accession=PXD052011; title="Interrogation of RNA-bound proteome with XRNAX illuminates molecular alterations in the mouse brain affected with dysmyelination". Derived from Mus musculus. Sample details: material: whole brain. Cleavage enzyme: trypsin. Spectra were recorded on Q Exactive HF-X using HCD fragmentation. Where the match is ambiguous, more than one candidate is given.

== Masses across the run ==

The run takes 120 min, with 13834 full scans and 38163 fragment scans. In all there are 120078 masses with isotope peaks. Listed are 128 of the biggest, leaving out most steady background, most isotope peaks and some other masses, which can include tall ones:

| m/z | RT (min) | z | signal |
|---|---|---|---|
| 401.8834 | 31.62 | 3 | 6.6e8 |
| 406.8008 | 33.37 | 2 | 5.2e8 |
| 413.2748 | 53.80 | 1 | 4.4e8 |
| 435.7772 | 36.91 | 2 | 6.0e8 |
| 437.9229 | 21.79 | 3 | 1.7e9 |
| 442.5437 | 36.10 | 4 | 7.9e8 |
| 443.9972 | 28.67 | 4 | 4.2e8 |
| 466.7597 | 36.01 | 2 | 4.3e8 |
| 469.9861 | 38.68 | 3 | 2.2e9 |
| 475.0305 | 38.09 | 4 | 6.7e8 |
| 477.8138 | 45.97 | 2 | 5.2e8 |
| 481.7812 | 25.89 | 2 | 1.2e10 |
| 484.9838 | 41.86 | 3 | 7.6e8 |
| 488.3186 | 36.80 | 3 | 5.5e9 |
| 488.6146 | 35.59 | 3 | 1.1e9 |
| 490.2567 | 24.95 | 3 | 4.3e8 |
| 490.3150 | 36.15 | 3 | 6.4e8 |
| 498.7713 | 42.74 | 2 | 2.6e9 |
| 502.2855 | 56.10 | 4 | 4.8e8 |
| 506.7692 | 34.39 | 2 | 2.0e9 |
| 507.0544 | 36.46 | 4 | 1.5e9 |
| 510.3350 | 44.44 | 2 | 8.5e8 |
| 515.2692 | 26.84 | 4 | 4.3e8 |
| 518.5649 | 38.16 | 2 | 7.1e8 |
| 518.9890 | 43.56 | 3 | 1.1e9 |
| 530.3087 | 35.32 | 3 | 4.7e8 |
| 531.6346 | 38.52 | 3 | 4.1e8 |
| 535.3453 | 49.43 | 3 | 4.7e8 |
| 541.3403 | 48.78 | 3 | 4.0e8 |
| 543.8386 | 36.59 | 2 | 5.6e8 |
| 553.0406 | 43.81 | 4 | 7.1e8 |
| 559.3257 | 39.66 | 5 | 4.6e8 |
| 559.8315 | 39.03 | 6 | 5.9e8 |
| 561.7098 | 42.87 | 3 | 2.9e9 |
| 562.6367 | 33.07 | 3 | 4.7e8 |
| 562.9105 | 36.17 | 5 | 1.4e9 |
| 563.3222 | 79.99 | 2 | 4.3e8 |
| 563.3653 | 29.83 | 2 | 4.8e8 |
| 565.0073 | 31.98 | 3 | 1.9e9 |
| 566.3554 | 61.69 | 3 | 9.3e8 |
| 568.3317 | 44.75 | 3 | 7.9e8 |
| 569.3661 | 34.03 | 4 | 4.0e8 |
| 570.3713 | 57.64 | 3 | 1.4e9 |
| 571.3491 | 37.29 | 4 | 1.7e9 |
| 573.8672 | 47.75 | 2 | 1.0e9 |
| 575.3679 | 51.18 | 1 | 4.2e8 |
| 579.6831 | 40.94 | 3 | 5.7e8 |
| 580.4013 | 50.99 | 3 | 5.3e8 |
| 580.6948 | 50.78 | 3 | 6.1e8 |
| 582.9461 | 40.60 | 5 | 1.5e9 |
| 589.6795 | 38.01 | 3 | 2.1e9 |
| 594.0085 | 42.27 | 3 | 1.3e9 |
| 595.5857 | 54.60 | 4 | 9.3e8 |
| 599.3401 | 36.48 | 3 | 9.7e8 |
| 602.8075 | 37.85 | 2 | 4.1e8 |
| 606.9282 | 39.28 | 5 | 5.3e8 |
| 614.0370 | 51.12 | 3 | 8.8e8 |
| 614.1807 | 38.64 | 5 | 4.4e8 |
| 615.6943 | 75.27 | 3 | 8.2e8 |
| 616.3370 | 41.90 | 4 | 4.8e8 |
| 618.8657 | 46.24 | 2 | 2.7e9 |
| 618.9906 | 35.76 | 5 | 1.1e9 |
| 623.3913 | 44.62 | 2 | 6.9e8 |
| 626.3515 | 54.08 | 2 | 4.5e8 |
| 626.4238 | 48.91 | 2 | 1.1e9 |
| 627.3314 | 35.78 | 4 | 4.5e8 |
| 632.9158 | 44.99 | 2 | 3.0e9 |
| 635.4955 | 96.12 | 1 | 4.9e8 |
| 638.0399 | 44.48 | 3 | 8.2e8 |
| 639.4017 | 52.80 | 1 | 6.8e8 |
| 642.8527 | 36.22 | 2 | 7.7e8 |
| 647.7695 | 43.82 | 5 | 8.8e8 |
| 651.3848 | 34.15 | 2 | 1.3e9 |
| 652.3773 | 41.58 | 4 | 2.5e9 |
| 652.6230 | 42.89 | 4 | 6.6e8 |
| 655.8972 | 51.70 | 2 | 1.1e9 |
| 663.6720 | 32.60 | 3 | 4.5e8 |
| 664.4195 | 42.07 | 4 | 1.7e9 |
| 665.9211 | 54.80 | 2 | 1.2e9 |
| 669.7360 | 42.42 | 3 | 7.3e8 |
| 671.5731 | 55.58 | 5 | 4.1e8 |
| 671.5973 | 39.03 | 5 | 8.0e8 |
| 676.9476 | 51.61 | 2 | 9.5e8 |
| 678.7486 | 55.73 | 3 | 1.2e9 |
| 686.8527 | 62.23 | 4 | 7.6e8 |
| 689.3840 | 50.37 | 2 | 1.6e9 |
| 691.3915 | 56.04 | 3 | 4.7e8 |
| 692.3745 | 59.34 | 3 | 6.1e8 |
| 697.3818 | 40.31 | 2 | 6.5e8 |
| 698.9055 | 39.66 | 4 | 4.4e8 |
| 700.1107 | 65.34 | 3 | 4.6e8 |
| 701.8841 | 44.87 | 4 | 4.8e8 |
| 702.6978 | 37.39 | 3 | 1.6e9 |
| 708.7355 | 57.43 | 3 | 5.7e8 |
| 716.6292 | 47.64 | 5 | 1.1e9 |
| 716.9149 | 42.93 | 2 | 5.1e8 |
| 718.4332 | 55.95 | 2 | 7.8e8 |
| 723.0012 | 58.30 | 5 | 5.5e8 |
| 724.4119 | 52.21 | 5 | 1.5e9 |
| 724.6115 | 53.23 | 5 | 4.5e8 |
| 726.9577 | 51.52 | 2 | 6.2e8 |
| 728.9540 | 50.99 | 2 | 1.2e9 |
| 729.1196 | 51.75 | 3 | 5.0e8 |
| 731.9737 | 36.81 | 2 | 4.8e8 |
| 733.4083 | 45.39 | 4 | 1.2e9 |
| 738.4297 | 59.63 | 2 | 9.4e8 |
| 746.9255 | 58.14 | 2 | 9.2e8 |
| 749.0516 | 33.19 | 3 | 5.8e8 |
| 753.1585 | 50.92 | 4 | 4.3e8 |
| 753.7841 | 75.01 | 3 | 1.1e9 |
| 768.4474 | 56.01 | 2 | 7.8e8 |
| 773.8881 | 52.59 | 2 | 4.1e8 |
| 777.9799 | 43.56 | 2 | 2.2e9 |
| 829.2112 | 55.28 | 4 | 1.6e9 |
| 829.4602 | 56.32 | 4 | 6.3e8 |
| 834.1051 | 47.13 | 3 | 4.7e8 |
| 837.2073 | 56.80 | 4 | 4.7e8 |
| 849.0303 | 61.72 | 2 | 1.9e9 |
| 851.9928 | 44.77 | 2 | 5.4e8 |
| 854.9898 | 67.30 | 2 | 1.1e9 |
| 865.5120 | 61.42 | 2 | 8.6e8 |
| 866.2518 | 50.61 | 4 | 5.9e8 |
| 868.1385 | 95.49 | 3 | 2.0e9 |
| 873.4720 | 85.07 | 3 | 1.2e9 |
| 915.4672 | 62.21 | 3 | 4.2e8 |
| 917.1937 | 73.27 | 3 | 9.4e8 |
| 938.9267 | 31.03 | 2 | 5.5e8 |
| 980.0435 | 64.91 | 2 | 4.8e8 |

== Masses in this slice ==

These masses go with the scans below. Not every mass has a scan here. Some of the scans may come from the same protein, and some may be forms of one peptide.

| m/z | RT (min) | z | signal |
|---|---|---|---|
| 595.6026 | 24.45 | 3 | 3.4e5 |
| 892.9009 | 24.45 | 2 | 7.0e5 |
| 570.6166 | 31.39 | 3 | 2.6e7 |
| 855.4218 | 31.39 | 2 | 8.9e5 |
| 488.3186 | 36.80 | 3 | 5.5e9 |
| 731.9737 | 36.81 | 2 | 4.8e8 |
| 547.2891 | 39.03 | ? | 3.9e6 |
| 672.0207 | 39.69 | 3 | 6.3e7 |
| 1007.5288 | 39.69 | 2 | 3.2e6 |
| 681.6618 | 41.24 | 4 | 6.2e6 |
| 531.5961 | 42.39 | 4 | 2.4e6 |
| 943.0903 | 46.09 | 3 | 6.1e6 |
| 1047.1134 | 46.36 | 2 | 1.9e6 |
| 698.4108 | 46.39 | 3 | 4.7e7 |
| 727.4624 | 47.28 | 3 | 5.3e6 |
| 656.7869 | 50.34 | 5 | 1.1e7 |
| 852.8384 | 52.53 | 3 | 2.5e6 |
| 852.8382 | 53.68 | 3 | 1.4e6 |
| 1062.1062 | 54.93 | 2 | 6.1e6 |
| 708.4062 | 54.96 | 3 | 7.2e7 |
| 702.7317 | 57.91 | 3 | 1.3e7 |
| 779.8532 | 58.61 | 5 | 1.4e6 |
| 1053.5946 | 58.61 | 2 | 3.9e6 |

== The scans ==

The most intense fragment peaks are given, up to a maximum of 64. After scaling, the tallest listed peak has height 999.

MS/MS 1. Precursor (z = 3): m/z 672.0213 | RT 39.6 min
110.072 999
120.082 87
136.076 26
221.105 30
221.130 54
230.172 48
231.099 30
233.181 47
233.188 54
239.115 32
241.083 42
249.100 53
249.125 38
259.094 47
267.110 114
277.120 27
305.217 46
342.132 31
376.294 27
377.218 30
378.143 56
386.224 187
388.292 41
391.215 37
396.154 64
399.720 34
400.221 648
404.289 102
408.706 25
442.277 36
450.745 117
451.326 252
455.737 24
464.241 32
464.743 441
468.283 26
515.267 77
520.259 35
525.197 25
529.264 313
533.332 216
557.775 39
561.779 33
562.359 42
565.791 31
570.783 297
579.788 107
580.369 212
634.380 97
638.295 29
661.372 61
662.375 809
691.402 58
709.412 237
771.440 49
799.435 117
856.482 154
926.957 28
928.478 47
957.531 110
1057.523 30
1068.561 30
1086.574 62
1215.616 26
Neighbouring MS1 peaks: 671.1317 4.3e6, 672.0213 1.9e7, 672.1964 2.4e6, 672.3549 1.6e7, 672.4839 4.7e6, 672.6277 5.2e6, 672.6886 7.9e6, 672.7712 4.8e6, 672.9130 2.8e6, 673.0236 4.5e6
Annotation: 451.326 (y1 +K[+304.2071]), 580.369 (y2 +E), 709.412 (y3 +E), 856.482 (y4 +F), 957.531 (y5 +T), 1086.574 (y6 +E), 1215.616 (y7 +E), 404.289 (b1 +[+304.2071]-V), 533.332 (b2 +E), 662.375 (b3 +E), 799.435 (b4 +H), 400.221 (b4²⁺), 928.478 (b5 +E), 464.743 (b5²⁺), 1057.523 (b6 +E), 529.264 (b6²⁺), 579.788 (b7²⁺ +T), 562.359 (y2-H2O), 691.402 (y3-H2O), 1068.561 (y6-H2O), 391.215 (b4-H2O²⁺), 455.737 (b5-H2O²⁺), 520.259 (b6-H2O²⁺), 570.783 (b7-H2O²⁺), 376.294 (a1), 634.380 (a3), 771.440 (a4), 221.130 (internal TF-CO), 231.099 (internal ET), 239.115 (internal EH-CO), 241.083 (internal EE-H2O), 249.100 (internal EH-H2O), 249.125 (internal TF), 259.094 (internal EE), 267.110 (internal EH), 277.120 (internal FE), 378.143 (internal EEH-H2O), 396.154 (internal EEH), 525.197 (internal EEHE), 110.072 (H immonium), 120.082 (F immonium), 305.217 (whole tag)
Best candidate: [+304.2071]-VEEHEETFEEK[+304.2071]
Chance of being right: 99%
From: Neurofilament medium polypeptide (Nefm, P08553)

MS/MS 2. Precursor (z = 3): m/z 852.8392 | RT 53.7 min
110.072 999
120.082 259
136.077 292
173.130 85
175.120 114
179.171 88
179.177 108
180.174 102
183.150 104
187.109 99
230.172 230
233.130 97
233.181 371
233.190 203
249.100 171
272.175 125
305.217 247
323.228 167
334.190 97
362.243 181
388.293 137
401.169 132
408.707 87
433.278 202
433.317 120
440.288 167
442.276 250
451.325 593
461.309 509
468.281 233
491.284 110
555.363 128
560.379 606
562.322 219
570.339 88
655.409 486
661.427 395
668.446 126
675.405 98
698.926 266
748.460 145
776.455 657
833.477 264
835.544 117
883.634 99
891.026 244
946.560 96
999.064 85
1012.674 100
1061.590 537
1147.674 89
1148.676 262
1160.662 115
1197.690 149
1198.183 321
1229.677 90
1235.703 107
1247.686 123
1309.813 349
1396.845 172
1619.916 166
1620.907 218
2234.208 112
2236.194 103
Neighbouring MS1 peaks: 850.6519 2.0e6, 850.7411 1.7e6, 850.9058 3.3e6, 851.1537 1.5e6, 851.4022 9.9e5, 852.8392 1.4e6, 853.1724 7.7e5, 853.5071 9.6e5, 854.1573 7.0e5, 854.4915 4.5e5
Annotation: 451.325 (y1 +K[+304.2071]), 883.634 (y2 +K[+304.2071]), 1012.674 (y3 +E), 1309.813 (y6 +PAE), 655.409 (y6²⁺), 1396.845 (y7 +S), 698.926 (y7²⁺), 748.460 (y8²⁺ +V), 891.026 (y11²⁺ +GLD), 999.064 (y13²⁺ +TN[+0.9840]), 362.243 (b1 +[+304.2071]-G), 461.309 (b2 +V), 560.379 (b3 +V), 661.427 (b4 +T), 776.455 (b5 +N[+0.9840]), 833.477 (b6 +G), 946.560 (b7 +L), 1061.590 (b8 +D), 1160.662 (b9 +V), 1247.686 (b10 +S), 1229.677 (b10-H2O), 433.317 (a2), 187.109 (internal VS), 401.169 (internal N[+0.9840]GLD), 305.217 (whole tag)
Best candidate: [+304.2071]-GVVTN[+0.9840]GLDVSPAEEK[+304.2071]K[+304.2071]
Chance of being right: 99%
From: Neurofilament medium polypeptide (Nefm, P08553)

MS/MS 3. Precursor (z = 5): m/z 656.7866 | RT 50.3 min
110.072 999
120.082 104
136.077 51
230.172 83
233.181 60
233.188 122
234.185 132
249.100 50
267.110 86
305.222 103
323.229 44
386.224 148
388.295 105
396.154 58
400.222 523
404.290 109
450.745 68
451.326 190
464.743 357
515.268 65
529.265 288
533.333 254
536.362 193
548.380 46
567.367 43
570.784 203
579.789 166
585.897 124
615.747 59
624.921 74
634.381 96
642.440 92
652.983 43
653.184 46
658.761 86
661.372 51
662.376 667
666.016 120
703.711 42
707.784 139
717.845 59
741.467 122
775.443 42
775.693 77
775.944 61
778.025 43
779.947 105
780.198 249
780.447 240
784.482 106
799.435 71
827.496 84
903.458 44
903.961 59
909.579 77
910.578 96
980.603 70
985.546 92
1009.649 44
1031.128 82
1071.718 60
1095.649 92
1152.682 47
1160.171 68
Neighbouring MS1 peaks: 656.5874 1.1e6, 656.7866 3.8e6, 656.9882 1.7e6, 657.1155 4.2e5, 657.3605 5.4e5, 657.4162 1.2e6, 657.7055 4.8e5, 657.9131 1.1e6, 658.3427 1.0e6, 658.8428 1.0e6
Annotation: 451.326 (y1 +K[+304.2071]), 1071.718 (y4 +STK[+304.2071]), 536.362 (y4²⁺), 585.897 (y5²⁺ +V), 642.440 (y6²⁺ +L), 615.747 (y8³⁺ +EK[+304.2071]), 658.761 (y9³⁺ +E), 707.784 (y10³⁺ +F), 741.467 (y11³⁺ +T), 784.482 (y12³⁺ +E), 827.496 (y13³⁺ +E), 404.290 (b1 +[+304.2071]-V), 533.333 (b2 +E), 662.376 (b3 +E), 799.435 (b4 +H), 400.222 (b4²⁺), 464.743 (b5²⁺ +E), 529.265 (b6²⁺ +E), 579.789 (b7²⁺ +T), 717.845 (b9²⁺ +FE), 666.016 (b11³⁺ +EK[+304.2071]), 703.711 (b12³⁺ +L), 570.784 (b7-H2O²⁺), 634.381 (a3), 652.983 (parent-H2O⁵⁺), 653.184 (parent-NH3⁵⁺), 249.100 (internal EH-H2O), 267.110 (internal EH), 396.154 (internal EEH), 110.072 (H immonium), 120.082 (F immonium)
Best candidate: [+304.2071]-VEEHEETFEEK[+304.2071]LVSTK[+304.2071]K[+304.2071] as its M+1 isotope
Chance of being right: 99%
From: Neurofilament medium polypeptide (Nefm, P08553)

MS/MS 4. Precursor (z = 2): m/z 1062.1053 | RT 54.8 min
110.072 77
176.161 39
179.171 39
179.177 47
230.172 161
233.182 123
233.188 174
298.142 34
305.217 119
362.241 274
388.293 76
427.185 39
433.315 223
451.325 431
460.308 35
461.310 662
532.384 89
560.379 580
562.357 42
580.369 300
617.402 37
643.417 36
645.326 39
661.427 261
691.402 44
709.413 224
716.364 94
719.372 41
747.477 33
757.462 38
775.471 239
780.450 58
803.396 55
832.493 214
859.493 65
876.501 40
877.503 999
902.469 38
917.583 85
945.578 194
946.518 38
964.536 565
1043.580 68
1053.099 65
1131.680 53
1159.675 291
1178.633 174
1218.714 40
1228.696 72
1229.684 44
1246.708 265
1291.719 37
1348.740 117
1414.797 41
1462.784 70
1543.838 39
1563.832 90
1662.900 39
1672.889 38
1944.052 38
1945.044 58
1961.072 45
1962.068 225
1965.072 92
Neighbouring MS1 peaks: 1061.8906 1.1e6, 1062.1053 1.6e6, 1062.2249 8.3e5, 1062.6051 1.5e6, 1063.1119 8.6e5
Compared with scan 2, this peptide measures about 433.30 Da lighter. Shared peaks include that scan's b1, b2, b3, b4 and y1.
Annotation: 451.325 (y1 +K[+304.2071]), 580.369 (y2 +E), 709.413 (y3 +E), 780.450 (y4 +A), 877.503 (y5 +P), 964.536 (y6 +S), 1178.633 (y8 +DV), 1291.719 (y9 +L), 1348.740 (y10 +G), 1462.784 (y11 +N), 1563.832 (y12 +T), 1662.900 (y13 +V), 362.241 (b1 +[+304.2071]-G), 461.310 (b2 +V), 560.379 (b3 +V), 661.427 (b4 +T), 775.471 (b5 +N), 832.493 (b6 +G), 945.578 (b7 +L), 1159.675 (b9 +DV), 1246.708 (b10 +S), 1414.797 (b12 +PA), 1543.838 (b13 +E), 1672.889 (b14 +E), 562.357 (y2-H2O), 691.402 (y3-H2O), 859.493 (y5-H2O), 946.518 (y6-H2O), 643.417 (b4-H2O), 757.462 (b5-H2O), 1043.580 (b8-NH3), 1228.696 (b10-H2O), 1229.684 (b10-NH3), 433.315 (a2), 532.384 (a3), 747.477 (a5), 917.583 (a7), 1131.680 (a9), 1218.714 (a10), 1053.099 (parent-H2O²⁺), 298.142 (internal PAE), 427.185 (internal PAEE), 305.217 (whole tag)
Best candidate: [+304.2071]-GVVTNGLDVSPAEEK[+304.2071]
Chance of being right: 99%
From: Neurofilament medium polypeptide (Nefm, P08553)

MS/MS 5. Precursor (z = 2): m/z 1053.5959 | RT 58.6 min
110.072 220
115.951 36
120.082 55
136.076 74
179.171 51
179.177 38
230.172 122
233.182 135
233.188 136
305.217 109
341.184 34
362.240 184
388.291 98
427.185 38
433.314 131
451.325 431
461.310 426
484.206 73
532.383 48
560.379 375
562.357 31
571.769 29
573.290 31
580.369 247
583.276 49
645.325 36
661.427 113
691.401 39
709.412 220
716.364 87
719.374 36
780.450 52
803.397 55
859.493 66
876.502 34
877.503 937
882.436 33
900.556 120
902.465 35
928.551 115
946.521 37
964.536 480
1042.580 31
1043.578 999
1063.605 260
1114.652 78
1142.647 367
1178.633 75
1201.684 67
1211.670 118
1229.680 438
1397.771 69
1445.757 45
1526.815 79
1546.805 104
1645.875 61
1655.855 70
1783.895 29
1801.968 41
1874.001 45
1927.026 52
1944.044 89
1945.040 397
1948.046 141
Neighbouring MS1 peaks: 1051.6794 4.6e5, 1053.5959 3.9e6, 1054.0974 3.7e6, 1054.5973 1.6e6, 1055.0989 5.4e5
Relative to scan 4, this peptide measures about 17.02 Da lighter. The peaks in common include scan 4's b4, y1, y2, y3, y4, y5, y6 and y8. Moved by the same mass: scan 4's b7 to 928.551, b9 to 1142.647, b10 to 1229.680, b12 to 1397.771, b13 to 1526.815.
Annotation: 451.325 (y1 +K[+304.2071]), 580.369 (y2 +E), 709.412 (y3 +E), 780.450 (y4 +A), 877.503 (y5 +P), 964.536 (y6 +S), 1063.605 (y7 +V), 1178.633 (y8 +D), 1445.757 (y11 +N[-17.0265]GL), 1546.805 (y12 +T), 1645.875 (y13 +V), 362.240 (b1 +[+304.2071]-G), 461.310 (b2 +V), 560.379 (b3 +V), 661.427 (b4 +T), 928.551 (b7 +N[-17.0265]GL), 1043.578 (b8 +D), 1142.647 (b9 +V), 1229.680 (b10 +S), 1397.771 (b12 +PA), 1526.815 (b13 +E), 1655.855 (b14 +E), 562.357 (y2-H2O), 691.401 (y3-H2O), 859.493 (y5-H2O), 946.521 (y6-H2O), 1211.670 (b10-H2O), 433.314 (a2), 532.383 (a3), 900.556 (a7), 1114.652 (a9), 1201.684 (a10), 427.185 (internal PAEE), 305.217 (whole tag)
Best candidate: [+304.2071]-GVVTN[-17.0265]GLDVSPAEEK[+304.2071]
Chance of being right: 70%
From: Neurofilament medium polypeptide (Nefm, P08553), if the peptide is right

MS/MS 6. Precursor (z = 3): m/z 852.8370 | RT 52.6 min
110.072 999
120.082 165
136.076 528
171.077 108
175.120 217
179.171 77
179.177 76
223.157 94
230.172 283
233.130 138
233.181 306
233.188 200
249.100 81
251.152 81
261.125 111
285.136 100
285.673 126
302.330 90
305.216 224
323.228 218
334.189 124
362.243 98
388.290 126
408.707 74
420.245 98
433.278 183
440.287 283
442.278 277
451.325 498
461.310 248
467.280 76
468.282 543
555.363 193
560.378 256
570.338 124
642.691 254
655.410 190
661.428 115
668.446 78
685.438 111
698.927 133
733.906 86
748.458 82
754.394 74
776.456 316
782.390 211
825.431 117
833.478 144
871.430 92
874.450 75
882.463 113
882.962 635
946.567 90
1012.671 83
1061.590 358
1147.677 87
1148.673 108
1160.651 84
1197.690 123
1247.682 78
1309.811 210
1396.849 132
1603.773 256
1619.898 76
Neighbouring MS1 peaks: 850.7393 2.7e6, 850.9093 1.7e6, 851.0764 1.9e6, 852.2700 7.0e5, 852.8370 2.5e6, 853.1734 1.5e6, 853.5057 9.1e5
The same precursor as scan 2. Shared peaks include that scan's b10, y1, y3, y6, y6²⁺, y7, y7²⁺ and y8²⁺.
Annotation: 451.325 (y1 +K[+304.2071]), 1012.671 (y3 +EK[+304.2071]), 1309.811 (y6 +PAE), 655.410 (y6²⁺), 1396.849 (y7 +S), 698.927 (y7²⁺), 748.458 (y8²⁺ +V), 362.243 (b1 +[+304.2071]-G), 461.310 (b2 +V), 560.378 (b3 +V), 661.428 (b4 +T), 776.456 (b5 +N[+0.9840]), 833.478 (b6 +G), 946.567 (b7 +L), 1061.590 (b8 +D), 1160.651 (b9 +V), 1247.682 (b10 +S), 305.216 (whole tag)
Best candidate: [+304.2071]-GVVTN[+0.9840]GLDVSPAEEK[+304.2071]K[+304.2071]
Chance of being right: 99%
From: Neurofilament medium polypeptide (Nefm, P08553)

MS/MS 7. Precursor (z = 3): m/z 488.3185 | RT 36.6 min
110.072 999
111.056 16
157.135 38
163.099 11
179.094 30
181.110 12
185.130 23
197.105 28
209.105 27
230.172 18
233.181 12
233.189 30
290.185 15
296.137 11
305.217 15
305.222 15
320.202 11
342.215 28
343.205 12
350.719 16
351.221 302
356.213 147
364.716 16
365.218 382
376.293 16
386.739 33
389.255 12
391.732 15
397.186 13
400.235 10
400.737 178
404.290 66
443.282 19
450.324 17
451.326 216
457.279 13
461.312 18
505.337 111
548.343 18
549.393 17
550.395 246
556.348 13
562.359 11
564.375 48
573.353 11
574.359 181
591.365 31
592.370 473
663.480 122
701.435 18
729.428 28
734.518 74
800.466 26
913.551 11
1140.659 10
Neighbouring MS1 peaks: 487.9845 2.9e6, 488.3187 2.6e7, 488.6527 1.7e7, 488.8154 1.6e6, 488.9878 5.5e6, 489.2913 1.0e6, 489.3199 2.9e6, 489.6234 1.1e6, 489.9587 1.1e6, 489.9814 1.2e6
Annotation: 451.326 (y1 +K[+304.2071]), 550.395 (y2 +V), 663.480 (y3 +I), 734.518 (y4 +A), 404.290 (b1 +[+304.2071]-V), 505.337 (b2 +T), 592.370 (b3 +S), 729.428 (b4 +H), 365.218 (b4²⁺), 800.466 (b5 +A), 400.737 (b5²⁺), 913.551 (b6 +I), 457.279 (b6²⁺), 574.359 (b3-H2O), 356.213 (b4-H2O²⁺), 391.732 (b5-H2O²⁺), 376.293 (a1), 564.375 (a3), 701.435 (a4), 157.135 (internal AI-CO), 181.110 (internal HA-CO), 185.130 (internal AI), 209.105 (internal HA), 296.137 (internal SHA), 397.186 (internal TSHA), 110.072 (H immonium), 305.217 (whole tag)
Best candidate: [+304.2071]-VTSHAIVK[+304.2071]
Chance of being right: 99%
From: Neurofilament medium polypeptide (Nefm, P08553)

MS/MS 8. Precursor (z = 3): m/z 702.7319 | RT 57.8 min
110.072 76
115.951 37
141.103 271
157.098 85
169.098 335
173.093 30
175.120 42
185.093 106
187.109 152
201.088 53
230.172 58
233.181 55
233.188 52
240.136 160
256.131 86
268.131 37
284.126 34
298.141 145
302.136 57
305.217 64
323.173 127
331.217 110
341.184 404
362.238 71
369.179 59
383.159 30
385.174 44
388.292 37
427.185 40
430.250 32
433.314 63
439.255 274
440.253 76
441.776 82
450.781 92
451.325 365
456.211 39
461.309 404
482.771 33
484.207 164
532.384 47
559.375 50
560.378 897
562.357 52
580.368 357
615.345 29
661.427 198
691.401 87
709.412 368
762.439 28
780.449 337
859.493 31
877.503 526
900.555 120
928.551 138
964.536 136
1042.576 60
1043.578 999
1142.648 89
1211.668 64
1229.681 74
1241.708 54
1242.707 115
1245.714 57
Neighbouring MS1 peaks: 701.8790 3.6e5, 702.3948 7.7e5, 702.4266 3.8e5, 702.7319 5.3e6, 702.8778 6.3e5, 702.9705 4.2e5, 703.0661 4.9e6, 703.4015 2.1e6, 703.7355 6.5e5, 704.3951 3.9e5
Relative to scan 4, the neutral mass is about 17.02 Da lighter. The peaks in common include that scan's b3, b4, y1, y2, y3, y4, y5 and y6. Moved by the same mass: scan 4's b7 to 928.551, b9 to 1142.648, b10 to 1229.681.
Annotation: 451.325 (y1 +K[+304.2071]), 580.368 (y2 +E), 709.412 (y3 +E), 780.449 (y4 +A), 877.503 (y5 +P), 439.255 (y5²⁺), 964.536 (y6 +S), 482.771 (y6²⁺), 362.238 (b1 +[+304.2071]-G), 461.309 (b2 +V), 560.378 (b3 +V), 661.427 (b4 +T), 928.551 (b7 +N[-17.0265]GL), 1043.578 (b8 +D), 1142.648 (b9 +V), 1229.681 (b10 +S), 562.357 (y2-H2O), 691.401 (y3-H2O), 762.439 (y4-H2O), 859.493 (y5-H2O), 430.250 (y5-H2O²⁺), 1211.668 (b10-H2O), 433.314 (a2), 532.384 (a3), 900.555 (a7), 141.103 (internal PA-CO), 157.098 (internal SP-CO), 169.098 (internal PA), 173.093 (internal AE-CO), 185.093 (internal SP), 187.109 (internal VS), 201.088 (internal AE), 256.131 (internal SPA), 268.131 (internal N[-17.0265]GL), 284.126 (internal DVS-H2O), 298.141 (internal VTN[-17.0265]), 302.136 (internal DVS), 369.179 (internal TN[-17.0265]GL), 383.159 (internal N[-17.0265]GLD), 385.174 (internal SPAE), 427.185 (internal PAEE), 305.217 (whole tag)
Best candidate: [+304.2071]-GVVTN[-17.0265]GLDVSPAEEK[+304.2071]
Chance of being right: 70%
From: Neurofilament medium polypeptide (Nefm, P08553), if the peptide is right

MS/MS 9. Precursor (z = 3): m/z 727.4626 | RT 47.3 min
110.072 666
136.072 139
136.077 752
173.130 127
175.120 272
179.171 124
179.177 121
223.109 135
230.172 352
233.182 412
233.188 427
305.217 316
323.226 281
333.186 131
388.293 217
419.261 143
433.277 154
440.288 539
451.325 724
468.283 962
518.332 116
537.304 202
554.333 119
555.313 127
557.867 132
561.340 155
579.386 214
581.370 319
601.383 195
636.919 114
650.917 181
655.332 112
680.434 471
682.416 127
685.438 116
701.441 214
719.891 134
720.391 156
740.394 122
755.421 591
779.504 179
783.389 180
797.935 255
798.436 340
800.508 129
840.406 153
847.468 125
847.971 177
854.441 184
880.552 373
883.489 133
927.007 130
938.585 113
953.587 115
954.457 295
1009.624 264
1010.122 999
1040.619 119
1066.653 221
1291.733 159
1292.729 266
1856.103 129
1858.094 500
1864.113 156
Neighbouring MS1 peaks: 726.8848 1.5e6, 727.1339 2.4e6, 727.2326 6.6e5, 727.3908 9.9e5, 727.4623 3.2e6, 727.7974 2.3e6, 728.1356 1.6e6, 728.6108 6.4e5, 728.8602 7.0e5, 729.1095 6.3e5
Annotation: 451.325 (y1 +K[+304.2071]), 579.386 (y2 +Q), 680.434 (y3 +T), 779.504 (y4 +V), 880.552 (y5 +T), 1066.653 (y7 +SV), 800.508 (y9²⁺ +TK[+304.2071]), 468.283 (b1 +[+304.2071]-Y), 581.370 (b2 +I), 682.416 (b3 +T), 557.867 (b4²⁺ +K[+304.2071]), 601.383 (b5²⁺ +S), 650.917 (b6²⁺ +V), 701.441 (b7²⁺ +T), 440.288 (a1), 136.077 (Y immonium), 305.217 (whole tag)
Best candidate: [+304.2071]-YITK[+304.2071]SVTVTQK[+304.2071]
Chance of being right: 99%
From: Neurofilament medium polypeptide (Nefm, P08553)

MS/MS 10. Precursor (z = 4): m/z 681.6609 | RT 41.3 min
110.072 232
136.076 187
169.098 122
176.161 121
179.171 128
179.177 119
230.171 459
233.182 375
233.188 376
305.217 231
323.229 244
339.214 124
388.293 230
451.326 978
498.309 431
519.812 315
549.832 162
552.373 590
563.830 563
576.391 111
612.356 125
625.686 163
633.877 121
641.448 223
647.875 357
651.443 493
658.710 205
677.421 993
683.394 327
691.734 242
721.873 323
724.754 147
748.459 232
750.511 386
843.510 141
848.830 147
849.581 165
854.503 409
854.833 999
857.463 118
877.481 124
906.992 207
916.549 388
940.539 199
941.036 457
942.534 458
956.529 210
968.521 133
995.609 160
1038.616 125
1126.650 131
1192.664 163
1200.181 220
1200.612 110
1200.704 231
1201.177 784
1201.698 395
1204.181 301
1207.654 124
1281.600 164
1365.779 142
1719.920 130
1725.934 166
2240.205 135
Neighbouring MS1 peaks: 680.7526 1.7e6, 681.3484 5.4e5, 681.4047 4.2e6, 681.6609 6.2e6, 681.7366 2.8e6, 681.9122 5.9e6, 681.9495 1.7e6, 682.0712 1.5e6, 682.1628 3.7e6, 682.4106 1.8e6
Annotation: 451.326 (y1 +K[+304.2071]), 552.373 (y2 +T), 651.443 (y3 +V), 750.511 (y4 +V), 849.581 (y5 +V), 641.448 (y6²⁺ +K[+304.2071]), 843.510 (y10²⁺), 1038.616 (b4), 519.812 (b4²⁺), 721.873 (b8²⁺), 625.686 (b9³⁺ +K[+304.2071]), 658.710 (b10³⁺ +V), 691.734 (b11³⁺ +V), 724.754 (b12³⁺ +V), 305.217 (whole tag)
Best candidate: [+304.2071]-K[+304.2071]GEDSSDDK[+304.2071]VVVTK[+304.2071]
Chance of being right: 99%
From: Neurofilament medium polypeptide (Nefm, P08553)
Another precursor seems to contribute: [+304.2071]-K[+304.2071]EEMPAAPEK[+304.2071] (3+, m/z 681.40): 677.421 (y3), 748.459 (y4), 916.549 (y6), 995.609 (b3), 1126.650 (b4), 1365.779 (b7)

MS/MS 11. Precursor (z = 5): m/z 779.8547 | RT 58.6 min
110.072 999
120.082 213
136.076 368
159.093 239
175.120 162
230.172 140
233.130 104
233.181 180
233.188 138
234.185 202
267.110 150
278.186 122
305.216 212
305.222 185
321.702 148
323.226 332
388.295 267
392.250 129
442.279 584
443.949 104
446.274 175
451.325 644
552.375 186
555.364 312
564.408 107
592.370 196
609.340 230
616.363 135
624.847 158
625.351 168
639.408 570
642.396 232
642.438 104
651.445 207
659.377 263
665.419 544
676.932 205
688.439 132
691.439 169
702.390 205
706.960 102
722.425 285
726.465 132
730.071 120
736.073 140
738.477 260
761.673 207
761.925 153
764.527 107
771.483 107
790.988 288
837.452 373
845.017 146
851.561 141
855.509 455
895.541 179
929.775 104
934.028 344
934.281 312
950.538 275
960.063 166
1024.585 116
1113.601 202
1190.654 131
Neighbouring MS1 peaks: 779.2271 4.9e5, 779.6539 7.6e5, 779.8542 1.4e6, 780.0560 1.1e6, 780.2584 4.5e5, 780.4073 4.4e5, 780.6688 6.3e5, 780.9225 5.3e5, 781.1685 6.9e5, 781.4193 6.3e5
Annotation: 451.325 (y1 +K[+304.2071]), 552.375 (y2 +T), 639.408 (y3 +S), 738.477 (y4 +V), 851.561 (y5 +L), 642.438 (y6²⁺ +K[+304.2071]), 706.960 (y7²⁺ +E), 771.483 (y8²⁺ +E), 845.017 (y9²⁺ +F), 895.541 (y10²⁺ +T), 960.063 (y11²⁺ +E), 1024.585 (y12²⁺ +E), 392.250 (b1 +[+304.2071]-S), 592.370 (b3 +VT), 691.439 (b4 +V), 676.932 (b7²⁺ +TQK[+304.2071]), 726.465 (b8²⁺ +V), 790.988 (b9²⁺ +E), 855.509 (b10²⁺ +E), 616.363 (b11³⁺ +H), 659.377 (b12³⁺ +E), 702.390 (b13³⁺ +E), 736.073 (b14³⁺ +T), 267.110 (internal EH), 110.072 (H immonium), 120.082 (F immonium), 305.216 (whole tag)
Best candidate: [+304.2071]-SVTVTQK[+304.2071]VEEHEETFEEK[+304.2071]LVSTK[+304.2071] as its M+1 isotope
Chance of being right: 99%
From: Neurofilament medium polypeptide (Nefm, P08553)

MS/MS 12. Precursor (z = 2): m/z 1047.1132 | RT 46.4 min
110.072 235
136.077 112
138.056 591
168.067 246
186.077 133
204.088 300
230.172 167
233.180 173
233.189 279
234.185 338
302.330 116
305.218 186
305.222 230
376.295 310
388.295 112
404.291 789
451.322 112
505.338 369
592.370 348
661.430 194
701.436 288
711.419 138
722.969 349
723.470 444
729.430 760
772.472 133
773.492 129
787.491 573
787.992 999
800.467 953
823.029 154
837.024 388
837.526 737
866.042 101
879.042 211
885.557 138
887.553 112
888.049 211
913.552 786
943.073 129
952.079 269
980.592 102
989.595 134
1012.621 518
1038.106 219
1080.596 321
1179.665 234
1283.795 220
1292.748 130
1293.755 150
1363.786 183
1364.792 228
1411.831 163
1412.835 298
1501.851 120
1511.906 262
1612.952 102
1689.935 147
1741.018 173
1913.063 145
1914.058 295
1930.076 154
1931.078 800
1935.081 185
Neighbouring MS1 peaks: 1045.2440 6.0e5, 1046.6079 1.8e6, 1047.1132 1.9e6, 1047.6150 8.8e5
Annotation: 1080.596 (y7), 1179.665 (y8 +V), 1292.748 (y9 +I), 1363.786 (y10 +A), 404.291 (b1 +[+304.2071]-V), 505.338 (b2 +T), 592.370 (b3 +S), 729.430 (b4 +H), 800.467 (b5 +A), 913.552 (b6 +I), 1012.621 (b7 +V), 722.969 (b8²⁺ +K[+304.2071]), 787.491 (b9²⁺ +E), 837.024 (b10²⁺ +V), 887.553 (b11²⁺ +T), 711.419 (b4-H2O), 879.042 (b11-NH3²⁺), 943.073 (b12-NH3²⁺), 376.295 (a1), 701.436 (a4), 772.472 (a5), 885.557 (a6), 1038.106 (parent-NH3²⁺), 661.430 (internal VK[+304.2071]E), 110.072 (H immonium), 305.218 (whole tag), 723.470 (b8²⁺ M+1), 787.992 (b9²⁺ M+1), 837.526 (b10²⁺ M+1), 888.049 (b11²⁺ M+1), 1293.755 (y9 M+1), 1364.792 (y10 M+1)
Best candidate: [+304.2071]-VTSHAIVK[+304.2071]EVTQGD as its M+1 isotope
Chance of being right: 98%
From: Neurofilament medium polypeptide (Nefm, P08553)

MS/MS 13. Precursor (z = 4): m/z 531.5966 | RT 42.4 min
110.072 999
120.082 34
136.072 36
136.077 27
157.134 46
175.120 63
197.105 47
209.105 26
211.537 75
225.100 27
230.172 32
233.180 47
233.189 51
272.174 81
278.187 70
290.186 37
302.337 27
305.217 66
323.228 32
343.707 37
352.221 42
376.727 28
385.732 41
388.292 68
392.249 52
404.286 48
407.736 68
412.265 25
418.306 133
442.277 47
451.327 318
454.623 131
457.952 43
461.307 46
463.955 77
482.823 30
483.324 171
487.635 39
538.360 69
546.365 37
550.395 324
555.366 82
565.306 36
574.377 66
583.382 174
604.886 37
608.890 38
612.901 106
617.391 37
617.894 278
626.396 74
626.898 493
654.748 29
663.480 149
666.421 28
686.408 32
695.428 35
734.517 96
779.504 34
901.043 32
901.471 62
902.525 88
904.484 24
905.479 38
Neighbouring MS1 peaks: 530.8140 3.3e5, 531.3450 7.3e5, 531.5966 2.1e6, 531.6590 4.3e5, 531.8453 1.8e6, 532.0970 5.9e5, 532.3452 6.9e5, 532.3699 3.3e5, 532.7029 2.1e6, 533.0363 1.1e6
Against scan 7, this peptide measures about 660.42 Da heavier. Recurring here: scan 7's b1, y1, y2, y3 and y4. Moved by the same mass, divided by the ion's charge: that scan's b4²⁺ to 695.428 (b7²⁺ here).
Annotation: 451.327 (y1 +K[+304.2071]), 550.395 (y2 +V), 663.480 (y3 +I), 734.517 (y4 +A), 404.286 (b1 +[+304.2071]-V), 483.324 (b3²⁺ +EK[+304.2071]), 583.382 (b5²⁺ +VT), 626.898 (b6²⁺ +S), 695.428 (b7²⁺ +H), 463.955 (b7³⁺), 487.635 (b8³⁺ +A), 574.377 (b5-H2O²⁺), 617.894 (b6-H2O²⁺), 197.105 (internal SH-CO), 209.105 (internal HA), 225.100 (internal SH), 110.072 (H immonium), 305.217 (whole tag)
Best candidate: [+304.2071]-VEK[+304.2071]VTSHAIVK[+304.2071]
Chance of being right: 99%
From: Neurofilament medium polypeptide (Nefm, P08553)

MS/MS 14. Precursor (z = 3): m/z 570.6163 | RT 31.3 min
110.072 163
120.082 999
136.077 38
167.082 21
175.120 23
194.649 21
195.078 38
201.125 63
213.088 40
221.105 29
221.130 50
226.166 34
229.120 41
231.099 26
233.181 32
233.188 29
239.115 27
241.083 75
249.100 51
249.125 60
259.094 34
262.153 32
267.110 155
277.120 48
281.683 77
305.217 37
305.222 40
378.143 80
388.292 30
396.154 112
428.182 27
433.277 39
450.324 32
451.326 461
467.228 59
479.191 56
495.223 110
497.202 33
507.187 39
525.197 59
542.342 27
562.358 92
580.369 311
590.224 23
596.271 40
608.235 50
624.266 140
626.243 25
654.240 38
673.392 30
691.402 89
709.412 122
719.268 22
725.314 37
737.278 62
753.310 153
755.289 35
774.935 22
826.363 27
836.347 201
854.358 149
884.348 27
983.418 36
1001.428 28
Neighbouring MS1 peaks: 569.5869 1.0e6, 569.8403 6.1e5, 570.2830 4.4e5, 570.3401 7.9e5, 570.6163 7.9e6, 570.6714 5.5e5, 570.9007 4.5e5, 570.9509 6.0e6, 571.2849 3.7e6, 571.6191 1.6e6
Compared with scan 1, this peptide measures about 304.21 Da lighter. Shared peaks include that scan's y1, y2 and y3. Shifted by that mass: scan 1's b2 to 229.120, b4 to 495.223, b5 to 624.266, b6 to 753.310.
Annotation: 451.326 (y1 +K[+304.2071]), 226.166 (y1²⁺), 580.369 (y2 +E), 709.412 (y3 +E), 229.120 (b2 +VE), 495.223 (b4 +EH), 624.266 (b5 +E), 753.310 (b6 +E), 854.358 (b7 +T), 1001.428 (b8 +F), 562.358 (y2-H2O), 281.683 (y2-H2O²⁺), 691.402 (y3-H2O), 836.347 (b7-H2O), 983.418 (b8-H2O), 201.125 (a2), 467.228 (a4), 596.271 (a5), 725.314 (a6), 826.363 (a7), 213.088 (internal ET-H2O), 221.130 (internal TF-CO), 231.099 (internal ET), 239.115 (internal EH-CO), 241.083 (internal EE-H2O), 249.100 (internal EH-H2O), 249.125 (internal TF), 259.094 (internal EE), 267.110 (internal EH), 277.120 (internal FE), 378.143 (internal EEH-H2O), 396.154 (internal EEH), 497.202 (internal HEET), 525.197 (internal EEHE), 110.072 (H immonium), 120.082 (F immonium), 305.217 (whole tag)
Best candidate: VEEHEETFEEK[+304.2071]
Chance of being right: 99%
From: Neurofilament medium polypeptide (Nefm, P08553)

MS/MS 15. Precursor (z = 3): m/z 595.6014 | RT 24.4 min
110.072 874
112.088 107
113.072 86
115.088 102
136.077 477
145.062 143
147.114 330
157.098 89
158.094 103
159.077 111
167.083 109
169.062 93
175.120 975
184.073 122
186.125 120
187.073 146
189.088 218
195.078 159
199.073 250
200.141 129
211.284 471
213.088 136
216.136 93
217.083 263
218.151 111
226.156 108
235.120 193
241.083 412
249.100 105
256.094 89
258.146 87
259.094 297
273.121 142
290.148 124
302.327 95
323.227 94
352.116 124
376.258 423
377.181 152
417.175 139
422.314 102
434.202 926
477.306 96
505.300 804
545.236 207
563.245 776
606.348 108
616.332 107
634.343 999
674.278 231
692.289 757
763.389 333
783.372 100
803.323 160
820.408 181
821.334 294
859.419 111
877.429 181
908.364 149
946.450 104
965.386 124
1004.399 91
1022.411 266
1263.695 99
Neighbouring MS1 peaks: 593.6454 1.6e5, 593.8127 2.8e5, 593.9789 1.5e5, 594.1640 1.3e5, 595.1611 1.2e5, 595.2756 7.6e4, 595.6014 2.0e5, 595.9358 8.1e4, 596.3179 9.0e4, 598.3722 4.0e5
Annotation: 175.120 (y1 +R), 290.148 (y2 +D), 377.181 (y3 +S), 434.202 (y4 +G), 563.245 (y5 +E), 692.289 (y6 +E), 821.334 (y7 +E), 908.364 (y8 +S), 965.386 (y9 +G), 1022.411 (y10 +G), 376.258 (b1 +[+304.2071]-A), 505.300 (b2 +E), 634.343 (b3 +E), 763.389 (b4 +E), 820.408 (b5 +G), 877.429 (b6 +G), 158.094 (y1-NH3), 273.121 (y2-NH3), 417.175 (y4-NH3), 545.236 (y5-H2O), 674.278 (y6-H2O), 803.323 (y7-H2O), 1004.399 (y10-H2O), 616.332 (b3-H2O), 859.419 (b6-H2O), 946.450 (b7-H2O), 477.306 (a2), 606.348 (a3), 145.062 (internal GS), 159.077 (internal EG-CO), 169.062 (internal EG-H2O), 187.073 (internal EG), 189.088 (internal SE-CO), 199.073 (internal SE-H2O), 217.083 (internal SE), 241.083 (internal EE-H2O), 259.094 (internal EE), 112.088 (R-NH3 immonium)
Best candidate: [+304.2071]-AEEEGGSEEEGSDR
Chance of being right: 99%
From: Neurofilament medium polypeptide (Nefm, P08553)

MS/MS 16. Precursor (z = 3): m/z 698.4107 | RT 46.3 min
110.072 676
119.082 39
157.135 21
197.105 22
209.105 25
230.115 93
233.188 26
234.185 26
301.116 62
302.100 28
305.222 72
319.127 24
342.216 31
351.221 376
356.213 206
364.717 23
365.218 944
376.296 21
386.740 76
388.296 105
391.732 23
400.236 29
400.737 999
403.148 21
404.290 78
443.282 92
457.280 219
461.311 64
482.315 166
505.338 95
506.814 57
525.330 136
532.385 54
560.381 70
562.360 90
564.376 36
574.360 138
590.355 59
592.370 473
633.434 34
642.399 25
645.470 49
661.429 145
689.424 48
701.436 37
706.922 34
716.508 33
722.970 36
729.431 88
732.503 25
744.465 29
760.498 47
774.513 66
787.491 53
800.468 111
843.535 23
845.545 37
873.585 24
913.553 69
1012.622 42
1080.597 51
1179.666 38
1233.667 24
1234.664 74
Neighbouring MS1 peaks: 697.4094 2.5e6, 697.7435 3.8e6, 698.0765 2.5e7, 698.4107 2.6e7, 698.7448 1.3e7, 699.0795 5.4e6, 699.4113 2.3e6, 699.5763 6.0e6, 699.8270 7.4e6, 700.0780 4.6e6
Annotation: 319.127 (y3 +QGD), 1080.597 (y7), 1179.666 (y8 +V), 404.290 (b1 +[+304.2071]-V), 505.338 (b2 +T), 592.370 (b3 +S), 729.431 (b4 +H), 365.218 (b4²⁺), 800.468 (b5 +A), 400.737 (b5²⁺), 913.553 (b6 +I), 457.280 (b6²⁺), 1012.622 (b7 +V), 506.814 (b7²⁺), 722.970 (b8²⁺ +K[+304.2071]), 787.491 (b9²⁺ +E), 301.116 (y3-H2O), 302.100 (y3-NH3), 403.148 (y4-NH3), 574.360 (b3-H2O), 356.213 (b4-H2O²⁺), 391.732 (b5-H2O²⁺), 376.296 (a1), 564.376 (a3), 701.436 (a4), 209.105 (internal HA), 230.115 (internal TQ), 532.385 (internal VK[+304.2071]), 562.360 (internal K[+304.2071]E), 645.470 (internal IVK[+304.2071]), 661.429 (internal VK[+304.2071]E), 716.508 (internal AIVK[+304.2071]), 760.498 (internal VK[+304.2071]EV), 774.513 (internal IVK[+304.2071]E), 110.072 (H immonium)
Best candidate: [+304.2071]-VTSHAIVK[+304.2071]EVTQGD as its M+1 isotope
Chance of being right: 99%
From: Neurofilament medium polypeptide (Nefm, P08553)

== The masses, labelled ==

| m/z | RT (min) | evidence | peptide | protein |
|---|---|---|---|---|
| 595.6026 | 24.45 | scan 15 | [+304.2071]-AEEEGGSEEEGSDR | Nefm |
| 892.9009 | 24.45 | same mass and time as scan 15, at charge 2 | [+304.2071]-AEEEGGSEEEGSDR | Nefm |
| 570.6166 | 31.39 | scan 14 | VEEHEETFEEK[+304.2071] | Nefm |
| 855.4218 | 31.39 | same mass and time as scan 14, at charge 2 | VEEHEETFEEK[+304.2071] | Nefm |
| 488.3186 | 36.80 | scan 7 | [+304.2071]-VTSHAIVK[+304.2071] | Nefm |
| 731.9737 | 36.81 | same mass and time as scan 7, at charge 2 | [+304.2071]-VTSHAIVK[+304.2071] | Nefm |
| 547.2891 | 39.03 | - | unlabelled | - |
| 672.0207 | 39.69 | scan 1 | [+304.2071]-VEEHEETFEEK[+304.2071] | Nefm |
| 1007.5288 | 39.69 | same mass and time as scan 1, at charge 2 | [+304.2071]-VEEHEETFEEK[+304.2071] | Nefm |
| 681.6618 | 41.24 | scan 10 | [+304.2071]-K[+304.2071]GEDSSDDK[+304.2071]VVVTK[+304.2071] | Nefm |
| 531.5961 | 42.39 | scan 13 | [+304.2071]-VEK[+304.2071]VTSHAIVK[+304.2071] | Nefm |
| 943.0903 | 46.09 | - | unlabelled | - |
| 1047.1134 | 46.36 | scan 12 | [+304.2071]-VTSHAIVK[+304.2071]EVTQGD as its M+1 isotope | Nefm |
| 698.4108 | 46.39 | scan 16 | [+304.2071]-VTSHAIVK[+304.2071]EVTQGD as its M+1 isotope | Nefm |
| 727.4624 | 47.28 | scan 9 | [+304.2071]-YITK[+304.2071]SVTVTQK[+304.2071] | Nefm |
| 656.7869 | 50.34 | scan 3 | [+304.2071]-VEEHEETFEEK[+304.2071]LVSTK[+304.2071]K[+304.2071] as its M+1 isotope | Nefm |
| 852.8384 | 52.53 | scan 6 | [+304.2071]-GVVTN[+0.9840]GLDVSPAEEK[+304.2071]K[+304.2071] | Nefm |
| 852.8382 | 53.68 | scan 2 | [+304.2071]-GVVTN[+0.9840]GLDVSPAEEK[+304.2071]K[+304.2071] | Nefm |
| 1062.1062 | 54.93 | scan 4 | [+304.2071]-GVVTNGLDVSPAEEK[+304.2071] | Nefm |
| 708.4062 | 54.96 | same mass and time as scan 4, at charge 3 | [+304.2071]-GVVTNGLDVSPAEEK[+304.2071] | Nefm |
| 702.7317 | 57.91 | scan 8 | [+304.2071]-GVVTN[-17.0265]GLDVSPAEEK[+304.2071] (uncertain) | Nefm, if the peptide is right |
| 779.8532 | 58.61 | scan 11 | [+304.2071]-SVTVTQK[+304.2071]VEEHEETFEEK[+304.2071]LVSTK[+304.2071] as its M+1 isotope | Nefm |
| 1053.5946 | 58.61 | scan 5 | [+304.2071]-GVVTN[-17.0265]GLDVSPAEEK[+304.2071] (uncertain) | Nefm, if the peptide is right |

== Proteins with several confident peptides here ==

- Scans 1, 2, 3, 4, 6, 7, 9, 10, 11, 12, 13, 14, 15 and 16: 11 peptides of Neurofilament medium polypeptide (Nefm, P08553). These scans cover residues 709-722, 760-788 and 804-848 of its 848 residues. Scans 5 and 8 may belong here too.